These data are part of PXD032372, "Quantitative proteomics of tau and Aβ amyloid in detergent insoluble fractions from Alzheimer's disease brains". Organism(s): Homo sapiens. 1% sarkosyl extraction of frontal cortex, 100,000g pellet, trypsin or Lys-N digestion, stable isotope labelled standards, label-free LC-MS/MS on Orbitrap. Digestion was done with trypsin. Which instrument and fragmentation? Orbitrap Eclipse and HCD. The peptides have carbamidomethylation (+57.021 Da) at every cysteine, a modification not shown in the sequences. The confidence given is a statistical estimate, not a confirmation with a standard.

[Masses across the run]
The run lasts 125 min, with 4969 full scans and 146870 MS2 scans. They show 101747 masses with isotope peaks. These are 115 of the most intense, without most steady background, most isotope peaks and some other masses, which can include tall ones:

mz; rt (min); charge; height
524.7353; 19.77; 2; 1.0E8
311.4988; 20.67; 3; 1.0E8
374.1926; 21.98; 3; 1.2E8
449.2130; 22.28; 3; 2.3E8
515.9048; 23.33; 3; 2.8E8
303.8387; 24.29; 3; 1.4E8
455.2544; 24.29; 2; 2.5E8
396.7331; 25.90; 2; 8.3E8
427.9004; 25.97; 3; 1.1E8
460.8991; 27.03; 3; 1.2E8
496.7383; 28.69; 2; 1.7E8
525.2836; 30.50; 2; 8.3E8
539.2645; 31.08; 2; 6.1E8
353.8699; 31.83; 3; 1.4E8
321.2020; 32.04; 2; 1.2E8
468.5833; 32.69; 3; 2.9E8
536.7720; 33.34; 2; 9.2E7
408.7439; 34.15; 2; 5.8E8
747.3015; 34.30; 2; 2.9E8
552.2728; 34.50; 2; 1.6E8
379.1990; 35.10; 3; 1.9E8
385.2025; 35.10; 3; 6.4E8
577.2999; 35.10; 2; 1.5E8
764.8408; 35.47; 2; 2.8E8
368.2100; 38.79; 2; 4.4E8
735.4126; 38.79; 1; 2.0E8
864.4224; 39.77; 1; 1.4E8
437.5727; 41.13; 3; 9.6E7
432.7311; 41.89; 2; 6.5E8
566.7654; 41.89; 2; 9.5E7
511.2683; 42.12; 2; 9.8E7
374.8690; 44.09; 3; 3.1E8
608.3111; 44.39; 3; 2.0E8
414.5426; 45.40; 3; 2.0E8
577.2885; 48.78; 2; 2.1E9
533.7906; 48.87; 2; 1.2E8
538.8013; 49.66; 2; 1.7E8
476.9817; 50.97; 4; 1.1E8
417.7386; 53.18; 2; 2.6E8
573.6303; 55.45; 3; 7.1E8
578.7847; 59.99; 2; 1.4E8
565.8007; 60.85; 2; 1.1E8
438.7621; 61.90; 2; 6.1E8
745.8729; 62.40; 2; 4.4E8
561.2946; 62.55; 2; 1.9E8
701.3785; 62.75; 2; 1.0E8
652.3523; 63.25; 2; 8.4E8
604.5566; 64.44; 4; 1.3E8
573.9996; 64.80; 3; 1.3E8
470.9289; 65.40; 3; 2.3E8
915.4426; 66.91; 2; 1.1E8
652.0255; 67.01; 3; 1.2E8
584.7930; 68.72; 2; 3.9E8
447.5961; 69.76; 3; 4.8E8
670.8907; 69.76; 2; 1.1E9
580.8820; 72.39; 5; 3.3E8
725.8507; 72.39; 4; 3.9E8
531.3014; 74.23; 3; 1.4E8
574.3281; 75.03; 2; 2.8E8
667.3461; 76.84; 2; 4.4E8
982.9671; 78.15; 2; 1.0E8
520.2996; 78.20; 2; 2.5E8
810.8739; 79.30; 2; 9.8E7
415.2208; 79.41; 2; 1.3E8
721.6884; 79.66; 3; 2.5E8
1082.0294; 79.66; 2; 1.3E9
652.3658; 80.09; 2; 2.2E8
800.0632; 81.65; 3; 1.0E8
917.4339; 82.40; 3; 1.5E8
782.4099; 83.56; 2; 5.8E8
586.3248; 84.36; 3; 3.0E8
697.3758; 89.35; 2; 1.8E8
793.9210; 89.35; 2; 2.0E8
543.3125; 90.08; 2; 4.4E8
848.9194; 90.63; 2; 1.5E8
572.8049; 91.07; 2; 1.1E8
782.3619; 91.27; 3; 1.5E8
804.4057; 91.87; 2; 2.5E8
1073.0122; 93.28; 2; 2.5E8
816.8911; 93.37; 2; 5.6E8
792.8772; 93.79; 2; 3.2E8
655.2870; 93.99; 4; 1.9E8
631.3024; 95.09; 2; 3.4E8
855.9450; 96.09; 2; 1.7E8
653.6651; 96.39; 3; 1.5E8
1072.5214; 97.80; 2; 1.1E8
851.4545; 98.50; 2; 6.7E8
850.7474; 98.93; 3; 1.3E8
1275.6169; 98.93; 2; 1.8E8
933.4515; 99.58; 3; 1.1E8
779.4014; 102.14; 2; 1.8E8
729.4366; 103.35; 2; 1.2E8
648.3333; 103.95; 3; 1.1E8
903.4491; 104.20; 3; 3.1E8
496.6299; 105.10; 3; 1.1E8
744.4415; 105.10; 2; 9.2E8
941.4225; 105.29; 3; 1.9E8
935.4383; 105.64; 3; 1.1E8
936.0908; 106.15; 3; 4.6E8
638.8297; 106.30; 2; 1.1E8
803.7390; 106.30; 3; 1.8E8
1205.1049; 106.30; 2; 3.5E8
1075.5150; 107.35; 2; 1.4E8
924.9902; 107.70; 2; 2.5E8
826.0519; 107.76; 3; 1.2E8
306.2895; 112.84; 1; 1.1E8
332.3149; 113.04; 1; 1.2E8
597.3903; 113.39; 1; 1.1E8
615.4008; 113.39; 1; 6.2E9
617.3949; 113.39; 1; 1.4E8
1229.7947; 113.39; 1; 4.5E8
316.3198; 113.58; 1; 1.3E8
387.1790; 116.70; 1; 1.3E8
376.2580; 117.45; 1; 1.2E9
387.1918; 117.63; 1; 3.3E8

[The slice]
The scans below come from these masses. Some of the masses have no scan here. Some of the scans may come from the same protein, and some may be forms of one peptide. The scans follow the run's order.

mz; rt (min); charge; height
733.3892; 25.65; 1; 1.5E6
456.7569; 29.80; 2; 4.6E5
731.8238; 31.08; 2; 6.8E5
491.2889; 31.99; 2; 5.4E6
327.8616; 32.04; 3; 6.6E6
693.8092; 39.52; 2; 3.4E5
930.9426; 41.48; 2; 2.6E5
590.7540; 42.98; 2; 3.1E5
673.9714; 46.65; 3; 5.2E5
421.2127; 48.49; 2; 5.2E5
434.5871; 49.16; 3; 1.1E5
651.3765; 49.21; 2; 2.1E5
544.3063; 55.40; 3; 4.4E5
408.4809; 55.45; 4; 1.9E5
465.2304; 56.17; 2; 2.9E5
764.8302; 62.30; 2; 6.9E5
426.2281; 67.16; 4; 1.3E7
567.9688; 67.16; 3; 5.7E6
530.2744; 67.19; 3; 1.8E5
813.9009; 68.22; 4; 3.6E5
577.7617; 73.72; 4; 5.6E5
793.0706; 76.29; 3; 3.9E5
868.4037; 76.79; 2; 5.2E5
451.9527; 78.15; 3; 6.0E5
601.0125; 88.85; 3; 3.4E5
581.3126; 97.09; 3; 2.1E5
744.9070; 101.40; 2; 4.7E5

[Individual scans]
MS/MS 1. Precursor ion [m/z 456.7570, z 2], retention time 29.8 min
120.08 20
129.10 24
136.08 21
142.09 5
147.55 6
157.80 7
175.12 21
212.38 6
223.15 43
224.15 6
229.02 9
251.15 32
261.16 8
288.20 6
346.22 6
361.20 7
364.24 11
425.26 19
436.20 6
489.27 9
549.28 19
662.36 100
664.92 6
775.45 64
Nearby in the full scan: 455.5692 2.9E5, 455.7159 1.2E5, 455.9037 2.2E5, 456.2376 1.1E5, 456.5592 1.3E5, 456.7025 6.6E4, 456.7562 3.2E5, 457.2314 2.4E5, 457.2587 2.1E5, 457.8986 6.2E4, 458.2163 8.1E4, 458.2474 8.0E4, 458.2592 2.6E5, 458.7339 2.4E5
Suggested sequence: HLIICTR
Estimated confidence: 98%
Could also be: -
Source protein: Ras-specific guanine nucleotide-releasing factor 1 (RASGRF1, Q13972)
What each peak is:
175.12: y1
223.15: a2
251.15: b2
346.22: b3-H2O
364.24: b3
436.20: y3
549.28: y4
662.36: y5
775.45: y6

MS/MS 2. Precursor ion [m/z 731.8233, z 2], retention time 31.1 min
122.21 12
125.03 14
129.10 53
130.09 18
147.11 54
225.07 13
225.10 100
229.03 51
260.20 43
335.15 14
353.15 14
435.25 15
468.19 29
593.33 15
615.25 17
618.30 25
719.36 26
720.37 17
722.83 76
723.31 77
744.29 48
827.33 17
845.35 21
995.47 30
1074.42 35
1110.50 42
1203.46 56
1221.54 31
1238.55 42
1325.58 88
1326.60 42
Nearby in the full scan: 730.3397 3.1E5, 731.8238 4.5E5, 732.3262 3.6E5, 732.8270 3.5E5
Suggested sequence: HSQDFETNDELK
Estimated confidence: 99%
Could also be: -
Source protein: Ras-specific guanine nucleotide-releasing factor 1 (RASGRF1, Q13972)
What each peak is:
129.10: y1-H2O
130.09: y1-NH3
147.11: y1
225.10: b2
260.20: y2
335.15: b3-H2O
353.15: b3
468.19: b4
615.25: b5
618.30: y5
719.36: y6
722.83: p-H2O²⁺
723.31: p-NH3²⁺
744.29: b6
827.33: b7-H2O
845.35: b7
995.47: y8
1074.42: b9
1110.50: y9
1203.46: b10
1221.54: y10-NH3
1238.55: y10
1325.58: y11

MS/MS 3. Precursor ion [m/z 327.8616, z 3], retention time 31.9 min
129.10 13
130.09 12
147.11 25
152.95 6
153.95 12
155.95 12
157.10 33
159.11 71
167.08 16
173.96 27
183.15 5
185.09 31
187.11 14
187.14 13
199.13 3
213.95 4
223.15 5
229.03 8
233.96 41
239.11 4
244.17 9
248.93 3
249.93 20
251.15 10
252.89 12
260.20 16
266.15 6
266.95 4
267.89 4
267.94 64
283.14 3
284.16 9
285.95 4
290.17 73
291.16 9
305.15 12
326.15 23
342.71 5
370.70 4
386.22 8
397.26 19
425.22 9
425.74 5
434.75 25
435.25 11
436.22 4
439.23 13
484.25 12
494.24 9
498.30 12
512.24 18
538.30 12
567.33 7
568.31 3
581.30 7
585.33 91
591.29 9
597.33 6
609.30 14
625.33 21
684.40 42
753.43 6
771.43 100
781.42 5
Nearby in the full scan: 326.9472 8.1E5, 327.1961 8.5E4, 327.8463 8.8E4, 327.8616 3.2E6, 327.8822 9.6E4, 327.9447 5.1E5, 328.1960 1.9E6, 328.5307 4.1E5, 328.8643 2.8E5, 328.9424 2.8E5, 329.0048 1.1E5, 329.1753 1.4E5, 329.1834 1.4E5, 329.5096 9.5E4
Suggested sequence: IPSVSTHIK
Estimated confidence: 99%
Could also be: -
Source protein: Neurofilament heavy polypeptide (NEFH, P12036)
What each peak is:
129.10: y1-H2O
130.09: y1-NH3
147.11: y1
183.15: a2
199.13: y3²⁺
260.20: y2
284.16: y5-H2O²⁺
290.17: y8³⁺
326.15: STH internal
342.71: y6²⁺
386.22: y7²⁺
397.26: y3
425.22: VSTH internal
425.74: y8-H2O²⁺
434.75: y8²⁺
439.23: STHI internal
498.30: y4
567.33: y5-H2O
568.31: y5-NH3
609.30: PSVSTH internal
684.40: y6
753.43: y7-H2O
771.43: y7

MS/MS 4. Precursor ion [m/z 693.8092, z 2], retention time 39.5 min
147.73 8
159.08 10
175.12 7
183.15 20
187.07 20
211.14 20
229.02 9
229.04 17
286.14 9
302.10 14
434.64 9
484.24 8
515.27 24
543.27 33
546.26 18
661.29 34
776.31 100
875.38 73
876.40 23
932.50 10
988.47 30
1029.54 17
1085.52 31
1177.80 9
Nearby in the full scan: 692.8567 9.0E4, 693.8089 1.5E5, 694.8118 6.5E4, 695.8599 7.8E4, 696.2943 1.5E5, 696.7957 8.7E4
Suggested sequence: GEDPLVDDQNER
Estimated confidence: 99%
Could also be: -
Source protein: SLIT-ROBO Rho GTPase-activating protein 3 (SRGAP3, O43295)
What each peak is:
159.08: a2
175.12: y1
183.15: PL-CO internal
187.07: b2
211.14: PL internal
302.10: b3
543.27: y9²⁺
546.26: y4
661.29: y5
776.31: y6
875.38: y7
988.47: y8
1085.52: y9

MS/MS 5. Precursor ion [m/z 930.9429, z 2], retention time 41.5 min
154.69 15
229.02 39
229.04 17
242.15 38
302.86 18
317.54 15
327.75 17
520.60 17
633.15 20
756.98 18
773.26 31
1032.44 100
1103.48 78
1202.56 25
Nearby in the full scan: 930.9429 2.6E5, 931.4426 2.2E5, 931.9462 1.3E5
Suggested sequence: IQSTQTVAPNDEDSDIK
Estimated confidence: 90%
Could also be: -
Source protein: Ras-specific guanine nucleotide-releasing factor 1 (RASGRF1, Q13972)
What each peak is:
242.15: b2
1032.44: y9
1103.48: y10
1202.56: y11

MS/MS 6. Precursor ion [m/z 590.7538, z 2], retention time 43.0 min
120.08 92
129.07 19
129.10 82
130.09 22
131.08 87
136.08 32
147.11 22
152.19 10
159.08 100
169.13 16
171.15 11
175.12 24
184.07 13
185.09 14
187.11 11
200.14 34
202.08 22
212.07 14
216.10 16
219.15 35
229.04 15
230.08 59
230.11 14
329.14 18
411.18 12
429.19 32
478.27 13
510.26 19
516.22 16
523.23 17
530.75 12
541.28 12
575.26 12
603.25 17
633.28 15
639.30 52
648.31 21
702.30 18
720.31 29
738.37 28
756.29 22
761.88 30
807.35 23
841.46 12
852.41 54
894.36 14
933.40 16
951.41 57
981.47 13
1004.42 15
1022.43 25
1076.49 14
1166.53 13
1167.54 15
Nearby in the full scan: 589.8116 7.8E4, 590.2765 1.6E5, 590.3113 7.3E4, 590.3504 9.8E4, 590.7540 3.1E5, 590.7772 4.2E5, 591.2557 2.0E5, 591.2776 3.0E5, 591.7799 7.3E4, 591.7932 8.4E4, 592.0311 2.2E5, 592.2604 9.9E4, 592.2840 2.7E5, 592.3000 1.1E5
Suggested sequence: SAAGSSSGFHSW
Estimated confidence: 99%
Could also be: -
Source protein: Neurofilament heavy polypeptide (NEFH, P12036)
What each peak is:
120.08: imm(F)
131.08: a2
159.08: b2
216.10: AGS internal
230.11: b3
411.18: y3-H2O
429.19: y3
633.28: y5
702.30: y6-H2O
720.31: y6
807.35: y7
894.36: y8
933.40: y9-H2O
951.41: y9
1004.42: y10-H2O
1022.43: y10

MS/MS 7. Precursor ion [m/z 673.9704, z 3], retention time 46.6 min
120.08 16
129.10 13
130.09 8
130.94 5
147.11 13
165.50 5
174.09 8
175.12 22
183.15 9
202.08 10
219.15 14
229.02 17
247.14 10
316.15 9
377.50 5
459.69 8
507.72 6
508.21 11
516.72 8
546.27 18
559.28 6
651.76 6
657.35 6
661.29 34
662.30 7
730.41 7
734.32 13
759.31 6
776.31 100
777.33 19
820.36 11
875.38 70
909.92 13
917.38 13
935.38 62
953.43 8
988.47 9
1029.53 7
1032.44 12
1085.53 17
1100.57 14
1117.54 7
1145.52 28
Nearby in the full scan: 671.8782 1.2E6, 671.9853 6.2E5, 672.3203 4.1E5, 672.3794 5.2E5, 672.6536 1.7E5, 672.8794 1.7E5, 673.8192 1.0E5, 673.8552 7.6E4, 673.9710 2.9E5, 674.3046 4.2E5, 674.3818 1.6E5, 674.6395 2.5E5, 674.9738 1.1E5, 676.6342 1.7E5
Compared with scan 4, the neutral mass is about 633.29 Da heavier. The peaks in common include that scan's y1, y4, y5, y6, y7, y8 and y9. Moved by the same mass: scan 4's b2 to 820.36 (b7 here), b3 to 935.38 (b8 here).
Suggested sequence: NSFERGEDPLVDDQNER
Estimated confidence: 99%
Could also be: -
Source protein: SLIT-ROBO Rho GTPase-activating protein 3 (SRGAP3, O43295)
What each peak is:
120.08: imm(F)
174.09: a2
175.12: y1
202.08: b2
459.69: b8-NH3²⁺
507.72: b9-H2O²⁺
508.21: b9-NH3²⁺
516.72: b9²⁺
546.27: y4
661.29: y5
776.31: y6
820.36: b7
875.38: y7
909.92: y15²⁺
917.38: b8-H2O
935.38: b8
953.43: y16²⁺
988.47: y8
1032.44: b9
1085.53: y9
1145.52: b10

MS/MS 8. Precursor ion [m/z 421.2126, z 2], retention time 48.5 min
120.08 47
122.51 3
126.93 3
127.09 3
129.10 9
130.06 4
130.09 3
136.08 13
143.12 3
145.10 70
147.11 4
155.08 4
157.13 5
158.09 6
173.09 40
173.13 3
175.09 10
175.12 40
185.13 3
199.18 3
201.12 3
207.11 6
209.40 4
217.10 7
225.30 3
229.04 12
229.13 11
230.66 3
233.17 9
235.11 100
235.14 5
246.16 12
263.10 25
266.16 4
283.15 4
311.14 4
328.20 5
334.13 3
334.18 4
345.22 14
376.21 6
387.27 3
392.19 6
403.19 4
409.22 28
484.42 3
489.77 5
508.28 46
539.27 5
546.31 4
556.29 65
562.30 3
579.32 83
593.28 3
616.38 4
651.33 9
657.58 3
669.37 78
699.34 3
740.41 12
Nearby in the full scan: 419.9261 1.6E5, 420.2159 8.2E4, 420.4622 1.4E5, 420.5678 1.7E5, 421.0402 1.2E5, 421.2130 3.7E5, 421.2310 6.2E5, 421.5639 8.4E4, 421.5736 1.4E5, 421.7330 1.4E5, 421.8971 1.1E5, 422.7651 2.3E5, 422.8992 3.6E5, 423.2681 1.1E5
Suggested sequence: DFAYVAR
Estimated confidence: 98%
Could also be: -
Source protein: Amyloid beta precursor protein binding family B member 1 (APBB1, O00213) (or a close relative)
What each peak is:
120.08: imm(F)
136.08: imm(Y)
158.09: y1-NH3
175.12: y1
229.13: y2-NH3
235.11: a2
246.16: y2
263.10: b2
328.20: y3-NH3
334.13: b3
345.22: y3
508.28: y4
562.30: y5-NH3
579.32: y5

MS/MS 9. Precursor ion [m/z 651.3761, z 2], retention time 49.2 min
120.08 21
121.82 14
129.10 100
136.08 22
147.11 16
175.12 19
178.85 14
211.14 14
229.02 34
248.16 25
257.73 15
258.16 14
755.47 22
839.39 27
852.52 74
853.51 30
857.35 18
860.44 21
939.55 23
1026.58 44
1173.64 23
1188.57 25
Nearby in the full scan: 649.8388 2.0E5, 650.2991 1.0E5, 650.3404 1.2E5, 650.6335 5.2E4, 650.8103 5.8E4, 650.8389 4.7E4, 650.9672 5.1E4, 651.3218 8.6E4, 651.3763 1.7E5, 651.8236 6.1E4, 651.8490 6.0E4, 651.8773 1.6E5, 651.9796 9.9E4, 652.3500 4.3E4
Suggested sequence: KFSSPPPLSITK
Estimated confidence: 99%
Could also be: -
Source protein: Ras-specific guanine nucleotide-releasing factor 1 (RASGRF1, Q13972)
What each peak is:
120.08: imm(F)
129.10: y1-H2O
147.11: y1
211.14: PL internal
248.16: y2
258.16: b2-H2O
755.47: y7
852.52: y8
939.55: y9
1026.58: y10
1173.64: y11

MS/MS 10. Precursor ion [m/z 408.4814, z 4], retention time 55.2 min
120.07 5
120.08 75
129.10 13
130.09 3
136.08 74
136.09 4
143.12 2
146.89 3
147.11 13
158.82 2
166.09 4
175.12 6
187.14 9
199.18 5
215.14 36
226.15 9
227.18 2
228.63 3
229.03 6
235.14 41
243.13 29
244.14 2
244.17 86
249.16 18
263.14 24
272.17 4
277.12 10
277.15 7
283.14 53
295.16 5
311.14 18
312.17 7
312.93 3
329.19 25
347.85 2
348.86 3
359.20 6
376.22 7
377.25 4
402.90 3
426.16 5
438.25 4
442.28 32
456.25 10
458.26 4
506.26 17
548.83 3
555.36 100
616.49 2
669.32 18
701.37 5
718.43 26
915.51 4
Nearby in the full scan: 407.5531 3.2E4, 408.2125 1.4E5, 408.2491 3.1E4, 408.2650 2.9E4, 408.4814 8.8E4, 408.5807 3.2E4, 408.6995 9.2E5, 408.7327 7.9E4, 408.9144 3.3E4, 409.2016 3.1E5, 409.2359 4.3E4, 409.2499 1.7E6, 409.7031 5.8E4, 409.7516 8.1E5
Suggested sequence: TIIIHHEAIFPSPR
Estimated confidence: 90%
Could also be: -
Source protein: SLIT-ROBO Rho GTPase-activating protein 3 (SRGAP3, O43295)
What each peak is:
120.08: imm(F)
175.12: y1
187.14: a2
215.14: b2
228.63: y4²⁺
272.17: y2
359.20: y3
438.25: y4-H2O
456.25: y4
458.26: b8²⁺
915.51: b8

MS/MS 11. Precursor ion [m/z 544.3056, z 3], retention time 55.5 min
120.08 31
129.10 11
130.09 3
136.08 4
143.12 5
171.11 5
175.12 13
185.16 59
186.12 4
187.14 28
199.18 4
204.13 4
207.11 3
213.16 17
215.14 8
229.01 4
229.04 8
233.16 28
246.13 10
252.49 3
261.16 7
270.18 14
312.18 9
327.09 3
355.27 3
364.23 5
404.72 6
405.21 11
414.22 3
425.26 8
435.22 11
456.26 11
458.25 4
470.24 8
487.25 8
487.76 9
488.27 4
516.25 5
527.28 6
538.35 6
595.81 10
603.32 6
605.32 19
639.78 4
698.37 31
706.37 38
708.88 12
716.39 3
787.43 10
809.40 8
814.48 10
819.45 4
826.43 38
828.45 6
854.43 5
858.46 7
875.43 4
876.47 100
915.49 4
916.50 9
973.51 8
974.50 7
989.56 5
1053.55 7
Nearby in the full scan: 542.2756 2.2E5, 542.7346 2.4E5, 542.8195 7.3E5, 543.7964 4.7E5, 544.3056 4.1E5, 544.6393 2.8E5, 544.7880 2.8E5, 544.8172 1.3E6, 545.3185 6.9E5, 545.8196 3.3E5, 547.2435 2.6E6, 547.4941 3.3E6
The same neutral mass as scan 10, at another charge and at about the same time. Recurring here: that scan's b2, b8, b8²⁺, y1 and y4.
Suggested sequence: TIIIHHEAIFPSPR
Estimated confidence: 99%
Could also be: -
Source protein: SLIT-ROBO Rho GTPase-activating protein 3 (SRGAP3, O43295)
What each peak is:
120.08: imm(F)
175.12: y1
187.14: a2
215.14: b2
364.23: IIH internal
456.26: y4
458.25: b8²⁺
527.28: y9²⁺
595.81: y10²⁺
603.32: y5
708.88: y12²⁺
787.43: y7
915.49: b8
916.50: y8
1053.55: y9
Likely co-fragmented peptide: LFQCLLHR (2+), giving b2 261.16, y2 312.18, y3 425.26, y4 538.35, y5 698.37, y6 826.43

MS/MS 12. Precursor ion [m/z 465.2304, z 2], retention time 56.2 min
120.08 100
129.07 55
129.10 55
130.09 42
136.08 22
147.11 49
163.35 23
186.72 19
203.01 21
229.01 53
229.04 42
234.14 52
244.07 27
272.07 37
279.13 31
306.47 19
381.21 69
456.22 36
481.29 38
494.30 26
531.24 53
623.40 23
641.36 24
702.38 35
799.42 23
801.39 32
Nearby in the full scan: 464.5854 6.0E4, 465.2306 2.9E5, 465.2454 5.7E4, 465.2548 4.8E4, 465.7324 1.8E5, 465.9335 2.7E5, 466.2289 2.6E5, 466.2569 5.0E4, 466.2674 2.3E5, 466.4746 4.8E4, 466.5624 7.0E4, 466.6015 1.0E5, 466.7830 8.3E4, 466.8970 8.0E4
Suggested sequence: QCFLFSK
Estimated confidence: 99%
Could also be: -
Source protein: Ras-specific guanine nucleotide-releasing factor 1 (RASGRF1, Q13972)
What each peak is:
120.08: imm(F)
129.10: y1-H2O
130.09: y1-NH3
147.11: y1
234.14: y2
272.07: b2-NH3
381.21: y3
456.22: p-H2O²⁺
494.30: y4
531.24: b4-H2O
641.36: y5

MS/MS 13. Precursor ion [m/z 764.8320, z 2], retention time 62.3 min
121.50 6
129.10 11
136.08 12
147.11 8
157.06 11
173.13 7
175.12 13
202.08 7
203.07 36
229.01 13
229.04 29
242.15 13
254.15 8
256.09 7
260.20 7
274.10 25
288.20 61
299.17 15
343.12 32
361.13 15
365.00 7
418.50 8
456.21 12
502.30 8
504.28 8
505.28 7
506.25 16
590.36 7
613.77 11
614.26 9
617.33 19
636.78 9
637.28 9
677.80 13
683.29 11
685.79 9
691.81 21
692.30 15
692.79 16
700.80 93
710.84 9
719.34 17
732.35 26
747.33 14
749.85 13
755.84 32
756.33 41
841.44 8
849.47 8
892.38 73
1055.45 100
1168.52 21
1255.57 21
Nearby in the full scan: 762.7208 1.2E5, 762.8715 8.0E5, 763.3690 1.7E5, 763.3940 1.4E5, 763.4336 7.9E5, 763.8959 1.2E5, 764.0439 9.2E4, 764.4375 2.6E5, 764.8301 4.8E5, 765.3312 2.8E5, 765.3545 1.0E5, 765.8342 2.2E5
Suggested sequence: SDASLYCDDVDIR
Estimated confidence: 99%
Could also be: -
Source protein: Ras-specific guanine nucleotide-releasing factor 1 (RASGRF1, Q13972)
What each peak is:
136.08: imm(Y)
175.12: y1
203.07: b2
256.09: b3-H2O
274.10: b3
288.20: y2
343.12: b4-H2O
361.13: b4
456.21: b5-H2O
502.30: y4
617.33: y5
637.28: b6
732.35: y6
892.38: y7
1055.45: y8
1168.52: y9
1255.57: y10

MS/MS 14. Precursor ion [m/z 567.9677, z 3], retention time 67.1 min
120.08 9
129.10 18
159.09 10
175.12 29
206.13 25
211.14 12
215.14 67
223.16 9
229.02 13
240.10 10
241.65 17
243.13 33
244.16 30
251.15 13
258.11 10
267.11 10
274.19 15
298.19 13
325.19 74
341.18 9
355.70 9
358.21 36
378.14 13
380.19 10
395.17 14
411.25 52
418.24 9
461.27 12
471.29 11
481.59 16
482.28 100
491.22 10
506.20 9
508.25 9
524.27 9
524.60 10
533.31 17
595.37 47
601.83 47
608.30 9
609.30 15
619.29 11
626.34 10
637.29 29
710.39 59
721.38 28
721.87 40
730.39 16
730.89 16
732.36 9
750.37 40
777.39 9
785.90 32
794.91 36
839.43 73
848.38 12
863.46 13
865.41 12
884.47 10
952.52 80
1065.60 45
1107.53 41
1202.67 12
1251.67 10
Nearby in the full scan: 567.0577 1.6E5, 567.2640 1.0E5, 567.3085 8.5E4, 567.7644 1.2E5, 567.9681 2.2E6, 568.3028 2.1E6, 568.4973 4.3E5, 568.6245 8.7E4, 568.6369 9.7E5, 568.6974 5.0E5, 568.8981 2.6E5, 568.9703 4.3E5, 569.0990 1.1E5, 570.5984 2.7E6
Suggested sequence: LEQEHLLEDIAHVR
Estimated confidence: 99%
Could also be: -
Source protein: Neurofilament heavy polypeptide (NEFH, P12036)
What each peak is:
175.12: y1
206.13: y3²⁺
215.14: a2
223.16: HL-CO internal
240.10: EQ-H2O internal
241.65: y4²⁺
243.13: b2
251.15: HL internal
258.11: EQ internal
267.11: EH internal
274.19: y2
298.19: y5²⁺
355.70: y6²⁺
380.19: EHL internal
395.17: QEH internal
411.25: y3
482.28: y4
508.25: QEHL internal
533.31: y9²⁺
595.37: y5
601.83: y10²⁺
609.30: a5
619.29: b5-H2O
637.29: b5
710.39: y6
721.38: y12-H2O²⁺
721.87: y12-NH3²⁺
730.39: y12²⁺
730.89: y12²⁺ iso1
732.36: b6-H2O
750.37: b6
785.90: y13-H2O²⁺
794.91: y13²⁺
839.43: y7
863.46: b7
952.52: y8
1065.60: y9
1107.53: b9
1202.67: y10

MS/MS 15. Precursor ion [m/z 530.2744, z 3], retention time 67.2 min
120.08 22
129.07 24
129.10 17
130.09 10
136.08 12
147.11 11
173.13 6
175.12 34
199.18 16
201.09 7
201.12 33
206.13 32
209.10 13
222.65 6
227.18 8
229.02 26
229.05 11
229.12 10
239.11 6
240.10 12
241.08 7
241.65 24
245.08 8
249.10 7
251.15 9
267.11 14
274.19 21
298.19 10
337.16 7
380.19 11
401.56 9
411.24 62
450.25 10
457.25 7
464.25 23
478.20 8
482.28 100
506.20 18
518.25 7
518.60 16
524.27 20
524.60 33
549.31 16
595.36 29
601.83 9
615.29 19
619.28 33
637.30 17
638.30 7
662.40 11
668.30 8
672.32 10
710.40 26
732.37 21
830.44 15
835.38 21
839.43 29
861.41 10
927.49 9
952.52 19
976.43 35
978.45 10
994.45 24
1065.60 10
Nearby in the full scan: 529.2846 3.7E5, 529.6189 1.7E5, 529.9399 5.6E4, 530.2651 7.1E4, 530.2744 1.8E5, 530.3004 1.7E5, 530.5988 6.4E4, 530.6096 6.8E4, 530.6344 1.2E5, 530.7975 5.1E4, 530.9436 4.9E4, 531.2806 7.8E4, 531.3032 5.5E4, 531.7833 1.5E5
Relative to scan 14, the neutral mass is about 113.08 Da lighter. Recurring here: scan 14's y4²⁺, y5, y5²⁺, y6, y7, y8, y9 and y10²⁺. Shifted by that mass: scan 14's b6 to 637.30 (b5 here), b9 to 994.45 (b8 here).
Suggested sequence: EQEHLLEDIAHVR
Estimated confidence: 99%
Could also be: -
Source protein: Neurofilament heavy polypeptide (NEFH, P12036)
What each peak is:
175.12: y1
199.18: LL-CO internal
201.12: DI-CO internal
206.13: y3²⁺
209.10: AH internal
227.18: LL internal
229.12: DI internal
239.11: EH-CO internal
240.10: b2-H2O
241.08: b2-NH3
241.65: y4²⁺
245.08: ED internal
249.10: EH-H2O internal
251.15: HL internal
267.11: EH internal
274.19: y2
298.19: y5²⁺
380.19: EHL internal
411.24: y3
482.28: y4
506.20: b4-H2O
524.27: p-H2O³⁺
524.60: p-NH3³⁺
595.36: y5
601.83: y10²⁺
619.28: b5-H2O
637.30: b5
710.40: y6
732.37: b6-H2O
839.43: y7
861.41: b7-H2O
952.52: y8
976.43: b8-H2O
994.45: b8
1065.60: y9

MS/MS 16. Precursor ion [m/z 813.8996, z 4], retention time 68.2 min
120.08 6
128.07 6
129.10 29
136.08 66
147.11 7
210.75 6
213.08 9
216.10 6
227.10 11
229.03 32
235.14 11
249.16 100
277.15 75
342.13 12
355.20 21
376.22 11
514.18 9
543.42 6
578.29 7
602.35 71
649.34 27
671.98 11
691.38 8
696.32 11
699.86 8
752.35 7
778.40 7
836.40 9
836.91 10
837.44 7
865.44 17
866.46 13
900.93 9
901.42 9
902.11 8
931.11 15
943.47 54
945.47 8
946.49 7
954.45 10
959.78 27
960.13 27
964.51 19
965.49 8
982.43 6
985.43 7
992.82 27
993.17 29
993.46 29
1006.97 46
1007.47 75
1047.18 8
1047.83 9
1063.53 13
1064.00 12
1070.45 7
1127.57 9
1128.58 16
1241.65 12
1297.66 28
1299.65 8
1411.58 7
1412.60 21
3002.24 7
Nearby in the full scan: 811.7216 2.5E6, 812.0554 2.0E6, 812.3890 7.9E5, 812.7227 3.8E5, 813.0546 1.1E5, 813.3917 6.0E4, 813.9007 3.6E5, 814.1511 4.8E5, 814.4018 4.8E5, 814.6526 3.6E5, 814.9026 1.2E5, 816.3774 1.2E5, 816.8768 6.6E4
Suggested sequence: LYVSSSFTNKIPDEGDTTPEKPEDPSALSK
Estimated confidence: 90%
Could also be: -
Source protein: Ras-specific guanine nucleotide-releasing factor 1 (RASGRF1, Q13972)
What each peak is:
120.08: imm(F)
129.10: y1-H2O
136.08: imm(Y)
147.11: y1
216.10: TN internal
227.10: PE internal
249.16: a2
277.15: b2
342.13: PDE internal
355.20: PEK internal
376.22: b3
514.18: PDEGD internal
602.35: y6
649.34: y12²⁺
696.32: PEKPED internal
699.86: y13²⁺
836.40: y16²⁺
900.93: y17²⁺
943.47: y9
959.78: y27³⁺
992.82: y28³⁺
1006.97: y19²⁺
1047.18: y29³⁺
1063.53: y20²⁺
1127.57: b10
1297.66: y12
1299.65: y24-H2O²⁺

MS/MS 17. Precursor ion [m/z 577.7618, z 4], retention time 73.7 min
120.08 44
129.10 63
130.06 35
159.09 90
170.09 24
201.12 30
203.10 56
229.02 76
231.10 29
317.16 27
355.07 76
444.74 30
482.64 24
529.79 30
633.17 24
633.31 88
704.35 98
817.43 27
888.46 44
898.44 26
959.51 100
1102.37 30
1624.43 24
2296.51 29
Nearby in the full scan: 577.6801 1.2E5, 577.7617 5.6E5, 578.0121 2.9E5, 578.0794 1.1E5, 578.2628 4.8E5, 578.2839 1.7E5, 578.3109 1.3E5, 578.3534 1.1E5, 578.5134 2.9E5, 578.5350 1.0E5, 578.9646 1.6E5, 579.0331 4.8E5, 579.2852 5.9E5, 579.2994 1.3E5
Suggested sequence: TEDAKDCDEWVAAIAHASYR
Estimated confidence: 90%
Could also be: -
Source protein: Ras-specific guanine nucleotide-releasing factor 1 (RASGRF1, Q13972)
What each peak is:
159.09: imm(W)
203.10: a2
231.10: b2
317.16: y5²⁺
444.74: y8²⁺
529.79: y10²⁺
633.31: y5
704.35: y6
817.43: y7
888.46: y8
959.51: y9

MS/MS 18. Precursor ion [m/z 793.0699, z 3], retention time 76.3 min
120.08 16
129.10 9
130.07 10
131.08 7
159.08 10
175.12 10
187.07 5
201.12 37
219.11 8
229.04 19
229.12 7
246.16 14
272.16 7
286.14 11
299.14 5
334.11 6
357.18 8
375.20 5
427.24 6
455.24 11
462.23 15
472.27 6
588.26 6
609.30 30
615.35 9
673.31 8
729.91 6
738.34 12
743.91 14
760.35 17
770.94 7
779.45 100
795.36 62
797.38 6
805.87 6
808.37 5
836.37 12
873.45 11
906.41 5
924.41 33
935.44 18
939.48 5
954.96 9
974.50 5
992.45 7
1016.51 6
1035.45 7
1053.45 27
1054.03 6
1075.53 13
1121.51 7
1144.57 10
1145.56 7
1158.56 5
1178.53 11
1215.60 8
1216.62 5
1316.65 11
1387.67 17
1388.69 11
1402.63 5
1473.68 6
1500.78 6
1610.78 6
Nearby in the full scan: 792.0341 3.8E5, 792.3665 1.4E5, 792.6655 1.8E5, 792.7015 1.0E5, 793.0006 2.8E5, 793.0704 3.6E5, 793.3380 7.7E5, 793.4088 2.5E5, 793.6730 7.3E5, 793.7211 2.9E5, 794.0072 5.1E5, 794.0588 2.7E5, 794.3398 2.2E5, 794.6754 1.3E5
Suggested sequence: SALSAASAFAIATAGANEGTPNKEK
Estimated confidence: 90%
Could also be: -
Source protein: Ras-specific guanine nucleotide-releasing factor 1 (RASGRF1, Q13972)
What each peak is:
120.08: imm(F)
129.10: y1-H2O
131.08: a2
159.08: b2
272.16: b3
615.35: y5
974.50: y20²⁺
1016.51: y9
1144.57: y11
1215.60: y12
1316.65: y13
1387.67: y14
1500.78: y15

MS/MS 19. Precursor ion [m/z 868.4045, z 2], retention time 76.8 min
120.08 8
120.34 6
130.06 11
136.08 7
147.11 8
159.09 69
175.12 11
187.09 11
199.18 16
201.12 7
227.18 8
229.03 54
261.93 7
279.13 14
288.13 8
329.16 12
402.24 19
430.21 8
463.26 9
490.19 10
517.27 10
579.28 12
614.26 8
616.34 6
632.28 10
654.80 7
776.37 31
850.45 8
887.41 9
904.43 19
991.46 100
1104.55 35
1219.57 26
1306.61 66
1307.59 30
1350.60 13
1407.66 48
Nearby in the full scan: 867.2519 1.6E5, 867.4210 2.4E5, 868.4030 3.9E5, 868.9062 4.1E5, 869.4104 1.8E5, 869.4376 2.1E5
Suggested sequence: AAWTSDISQCVDNIR
Estimated confidence: 99%
Could also be: -
Source protein: Ras-specific guanine nucleotide-releasing factor 1 (RASGRF1, Q13972)
What each peak is:
159.09: imm(W)
175.12: y1
201.12: IS internal
288.13: WT internal
329.16: b3
402.24: y3
430.21: b4
490.19: WTSD internal
517.27: y4
614.26: b6-H2O
616.34: y5
776.37: y6
887.41: y7-NH3
904.43: y7
991.46: y8
1104.55: y9
1219.57: y10
1306.61: y11
1407.66: y12

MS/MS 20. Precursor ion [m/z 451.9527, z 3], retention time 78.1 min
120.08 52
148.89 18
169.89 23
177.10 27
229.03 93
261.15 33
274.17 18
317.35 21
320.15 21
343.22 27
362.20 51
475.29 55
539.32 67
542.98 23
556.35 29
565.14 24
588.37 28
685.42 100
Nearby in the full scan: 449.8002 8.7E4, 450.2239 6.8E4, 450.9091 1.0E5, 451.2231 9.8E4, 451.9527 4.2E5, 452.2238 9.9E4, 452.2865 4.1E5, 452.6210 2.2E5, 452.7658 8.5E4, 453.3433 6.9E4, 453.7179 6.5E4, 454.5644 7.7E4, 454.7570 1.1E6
Suggested sequence: KLSLNIPIITGGK
Estimated confidence: 99%
Could also be: -
Source protein: Ras-specific guanine nucleotide-releasing factor 1 (RASGRF1, Q13972)
What each peak is:
261.15: y3
343.22: y7²⁺
362.20: y4
475.29: y5
539.32: b5-NH3
556.35: b5
588.37: y6
685.42: y7

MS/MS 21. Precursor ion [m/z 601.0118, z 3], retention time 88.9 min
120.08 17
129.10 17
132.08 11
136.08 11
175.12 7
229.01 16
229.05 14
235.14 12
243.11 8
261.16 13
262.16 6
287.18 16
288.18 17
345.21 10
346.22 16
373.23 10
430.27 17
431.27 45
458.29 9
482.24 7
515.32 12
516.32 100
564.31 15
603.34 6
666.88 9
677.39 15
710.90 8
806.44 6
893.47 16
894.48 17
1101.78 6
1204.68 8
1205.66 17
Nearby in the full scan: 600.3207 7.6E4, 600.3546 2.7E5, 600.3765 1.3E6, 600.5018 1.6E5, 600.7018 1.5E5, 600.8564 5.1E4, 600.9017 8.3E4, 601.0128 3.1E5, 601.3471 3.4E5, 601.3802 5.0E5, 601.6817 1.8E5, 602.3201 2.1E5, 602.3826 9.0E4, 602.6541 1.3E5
Suggested sequence: NQLLKPTLSEIELFR
Estimated confidence: 99%
Could also be: -
Source protein: U5 small nuclear ribonucleoprotein 200 kDa helicase (SNRNP200, O75643)
What each peak is:
120.08: imm(F)
175.12: y1
243.11: b2
564.31: y4
666.88: y11²⁺
677.39: y5
806.44: y6
893.47: y7
894.48: y7 iso1
1204.68: y10

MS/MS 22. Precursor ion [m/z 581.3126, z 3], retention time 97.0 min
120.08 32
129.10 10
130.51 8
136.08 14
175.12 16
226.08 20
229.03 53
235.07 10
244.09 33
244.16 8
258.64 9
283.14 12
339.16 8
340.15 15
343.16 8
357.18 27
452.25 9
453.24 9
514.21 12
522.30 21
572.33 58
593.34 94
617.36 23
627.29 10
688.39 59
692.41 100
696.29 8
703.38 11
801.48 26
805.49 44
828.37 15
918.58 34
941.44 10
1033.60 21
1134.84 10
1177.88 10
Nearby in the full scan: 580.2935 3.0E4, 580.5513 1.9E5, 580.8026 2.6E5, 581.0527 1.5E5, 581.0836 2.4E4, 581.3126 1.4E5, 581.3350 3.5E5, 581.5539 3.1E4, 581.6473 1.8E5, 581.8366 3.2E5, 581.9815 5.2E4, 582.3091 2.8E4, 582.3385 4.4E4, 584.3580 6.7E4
Suggested sequence: HFNDISNLIASEIIR
Estimated confidence: 99%
Could also be: -
Source protein: Ras-specific guanine nucleotide-releasing factor 1 (RASGRF1, Q13972)
What each peak is:
120.08: imm(F)
175.12: y1
514.21: b4
617.36: y5
627.29: b5
688.39: y6
801.48: y7
828.37: b7
941.44: b8
Likely co-fragmented peptide: QDLLVASLFR (2+), giving b2 244.09, b3 357.18, y4 522.30, y5 593.34, y6 692.41, y7 805.49, y8 918.58, y9 1033.60

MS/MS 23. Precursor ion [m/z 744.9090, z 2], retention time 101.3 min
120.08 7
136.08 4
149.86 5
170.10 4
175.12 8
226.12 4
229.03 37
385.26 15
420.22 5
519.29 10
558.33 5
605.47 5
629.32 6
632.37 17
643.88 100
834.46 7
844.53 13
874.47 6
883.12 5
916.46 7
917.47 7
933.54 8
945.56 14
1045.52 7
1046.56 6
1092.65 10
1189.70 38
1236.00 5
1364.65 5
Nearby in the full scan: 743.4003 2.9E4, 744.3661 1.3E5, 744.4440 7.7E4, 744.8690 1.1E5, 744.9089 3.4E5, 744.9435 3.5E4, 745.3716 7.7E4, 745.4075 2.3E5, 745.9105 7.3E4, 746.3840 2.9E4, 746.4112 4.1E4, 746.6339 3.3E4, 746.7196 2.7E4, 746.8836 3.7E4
Suggested sequence: DSPPFTVILVASSR
Estimated confidence: 99%
Could also be: -
Source protein: Ras-specific guanine nucleotide-releasing factor 1 (RASGRF1, Q13972)
What each peak is:
120.08: imm(F)
175.12: y1
420.22: y4
519.29: y5
558.33: PFTVI internal
632.37: y6
643.88: y12²⁺
844.53: y8
945.56: y9
1092.65: y10
1189.70: y11

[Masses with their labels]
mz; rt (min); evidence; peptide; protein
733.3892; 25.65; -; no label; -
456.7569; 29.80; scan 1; HLIICTR; RASGRF1
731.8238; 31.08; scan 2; HSQDFETNDELK; RASGRF1
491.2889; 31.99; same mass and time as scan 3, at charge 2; IPSVSTHIK; NEFH
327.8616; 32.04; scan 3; IPSVSTHIK; NEFH
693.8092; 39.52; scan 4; GEDPLVDDQNER; SRGAP3
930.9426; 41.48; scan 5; IQSTQTVAPNDEDSDIK; RASGRF1
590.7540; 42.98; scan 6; SAAGSSSGFHSW; NEFH
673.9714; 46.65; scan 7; NSFERGEDPLVDDQNER; SRGAP3
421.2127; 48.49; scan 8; DFAYVAR; APBB1 (or a close relative)
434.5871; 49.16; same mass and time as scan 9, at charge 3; KFSSPPPLSITK; RASGRF1
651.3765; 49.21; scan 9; KFSSPPPLSITK; RASGRF1
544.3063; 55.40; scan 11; TIIIHHEAIFPSPR; SRGAP3
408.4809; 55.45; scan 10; TIIIHHEAIFPSPR; SRGAP3
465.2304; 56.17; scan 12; QCFLFSK; RASGRF1
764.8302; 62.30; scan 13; SDASLYCDDVDIR; RASGRF1
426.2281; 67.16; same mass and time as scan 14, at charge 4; LEQEHLLEDIAHVR; NEFH
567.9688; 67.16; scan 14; LEQEHLLEDIAHVR; NEFH
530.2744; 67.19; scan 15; EQEHLLEDIAHVR; NEFH
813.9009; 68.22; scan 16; LYVSSSFTNKIPDEGDTTPEKPEDPSALSK; RASGRF1
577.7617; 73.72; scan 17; TEDAKDCDEWVAAIAHASYR; RASGRF1
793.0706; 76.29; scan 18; SALSAASAFAIATAGANEGTPNKEK; RASGRF1
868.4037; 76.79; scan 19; AAWTSDISQCVDNIR; RASGRF1
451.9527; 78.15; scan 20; KLSLNIPIITGGK; RASGRF1
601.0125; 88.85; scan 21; NQLLKPTLSEIELFR; SNRNP200
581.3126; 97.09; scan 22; HFNDISNLIASEIIR; RASGRF1
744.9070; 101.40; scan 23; DSPPFTVILVASSR; RASGRF1

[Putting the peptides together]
- Scans 1, 2, 5, 9, 12, 13, 16, 17, 18, 19, 20, 22 and 23: 13 peptides of Ras-specific guanine nucleotide-releasing factor 1 (RASGRF1, Q13972). These scans cover residues 111-130, 188-204, 491-504, 556-569, 573-587, 623-635, 736-747, 756-768, 802-831, 898-922, 965-976 and 1085-1099 of its 1273 residues.
- Scans 3, 6, 14 and 15: 4 peptides of Neurofilament heavy polypeptide (NEFH, P12036). These scans cover residues 39-50, 169-182 and 429-437 of its 1020 residues.
- Scans 4, 7, 10 and 11: 3 peptides of SLIT-ROBO Rho GTPase-activating protein 3 (SRGAP3, O43295). These scans cover residues 555-571 and 685-698 of its 1099 residues.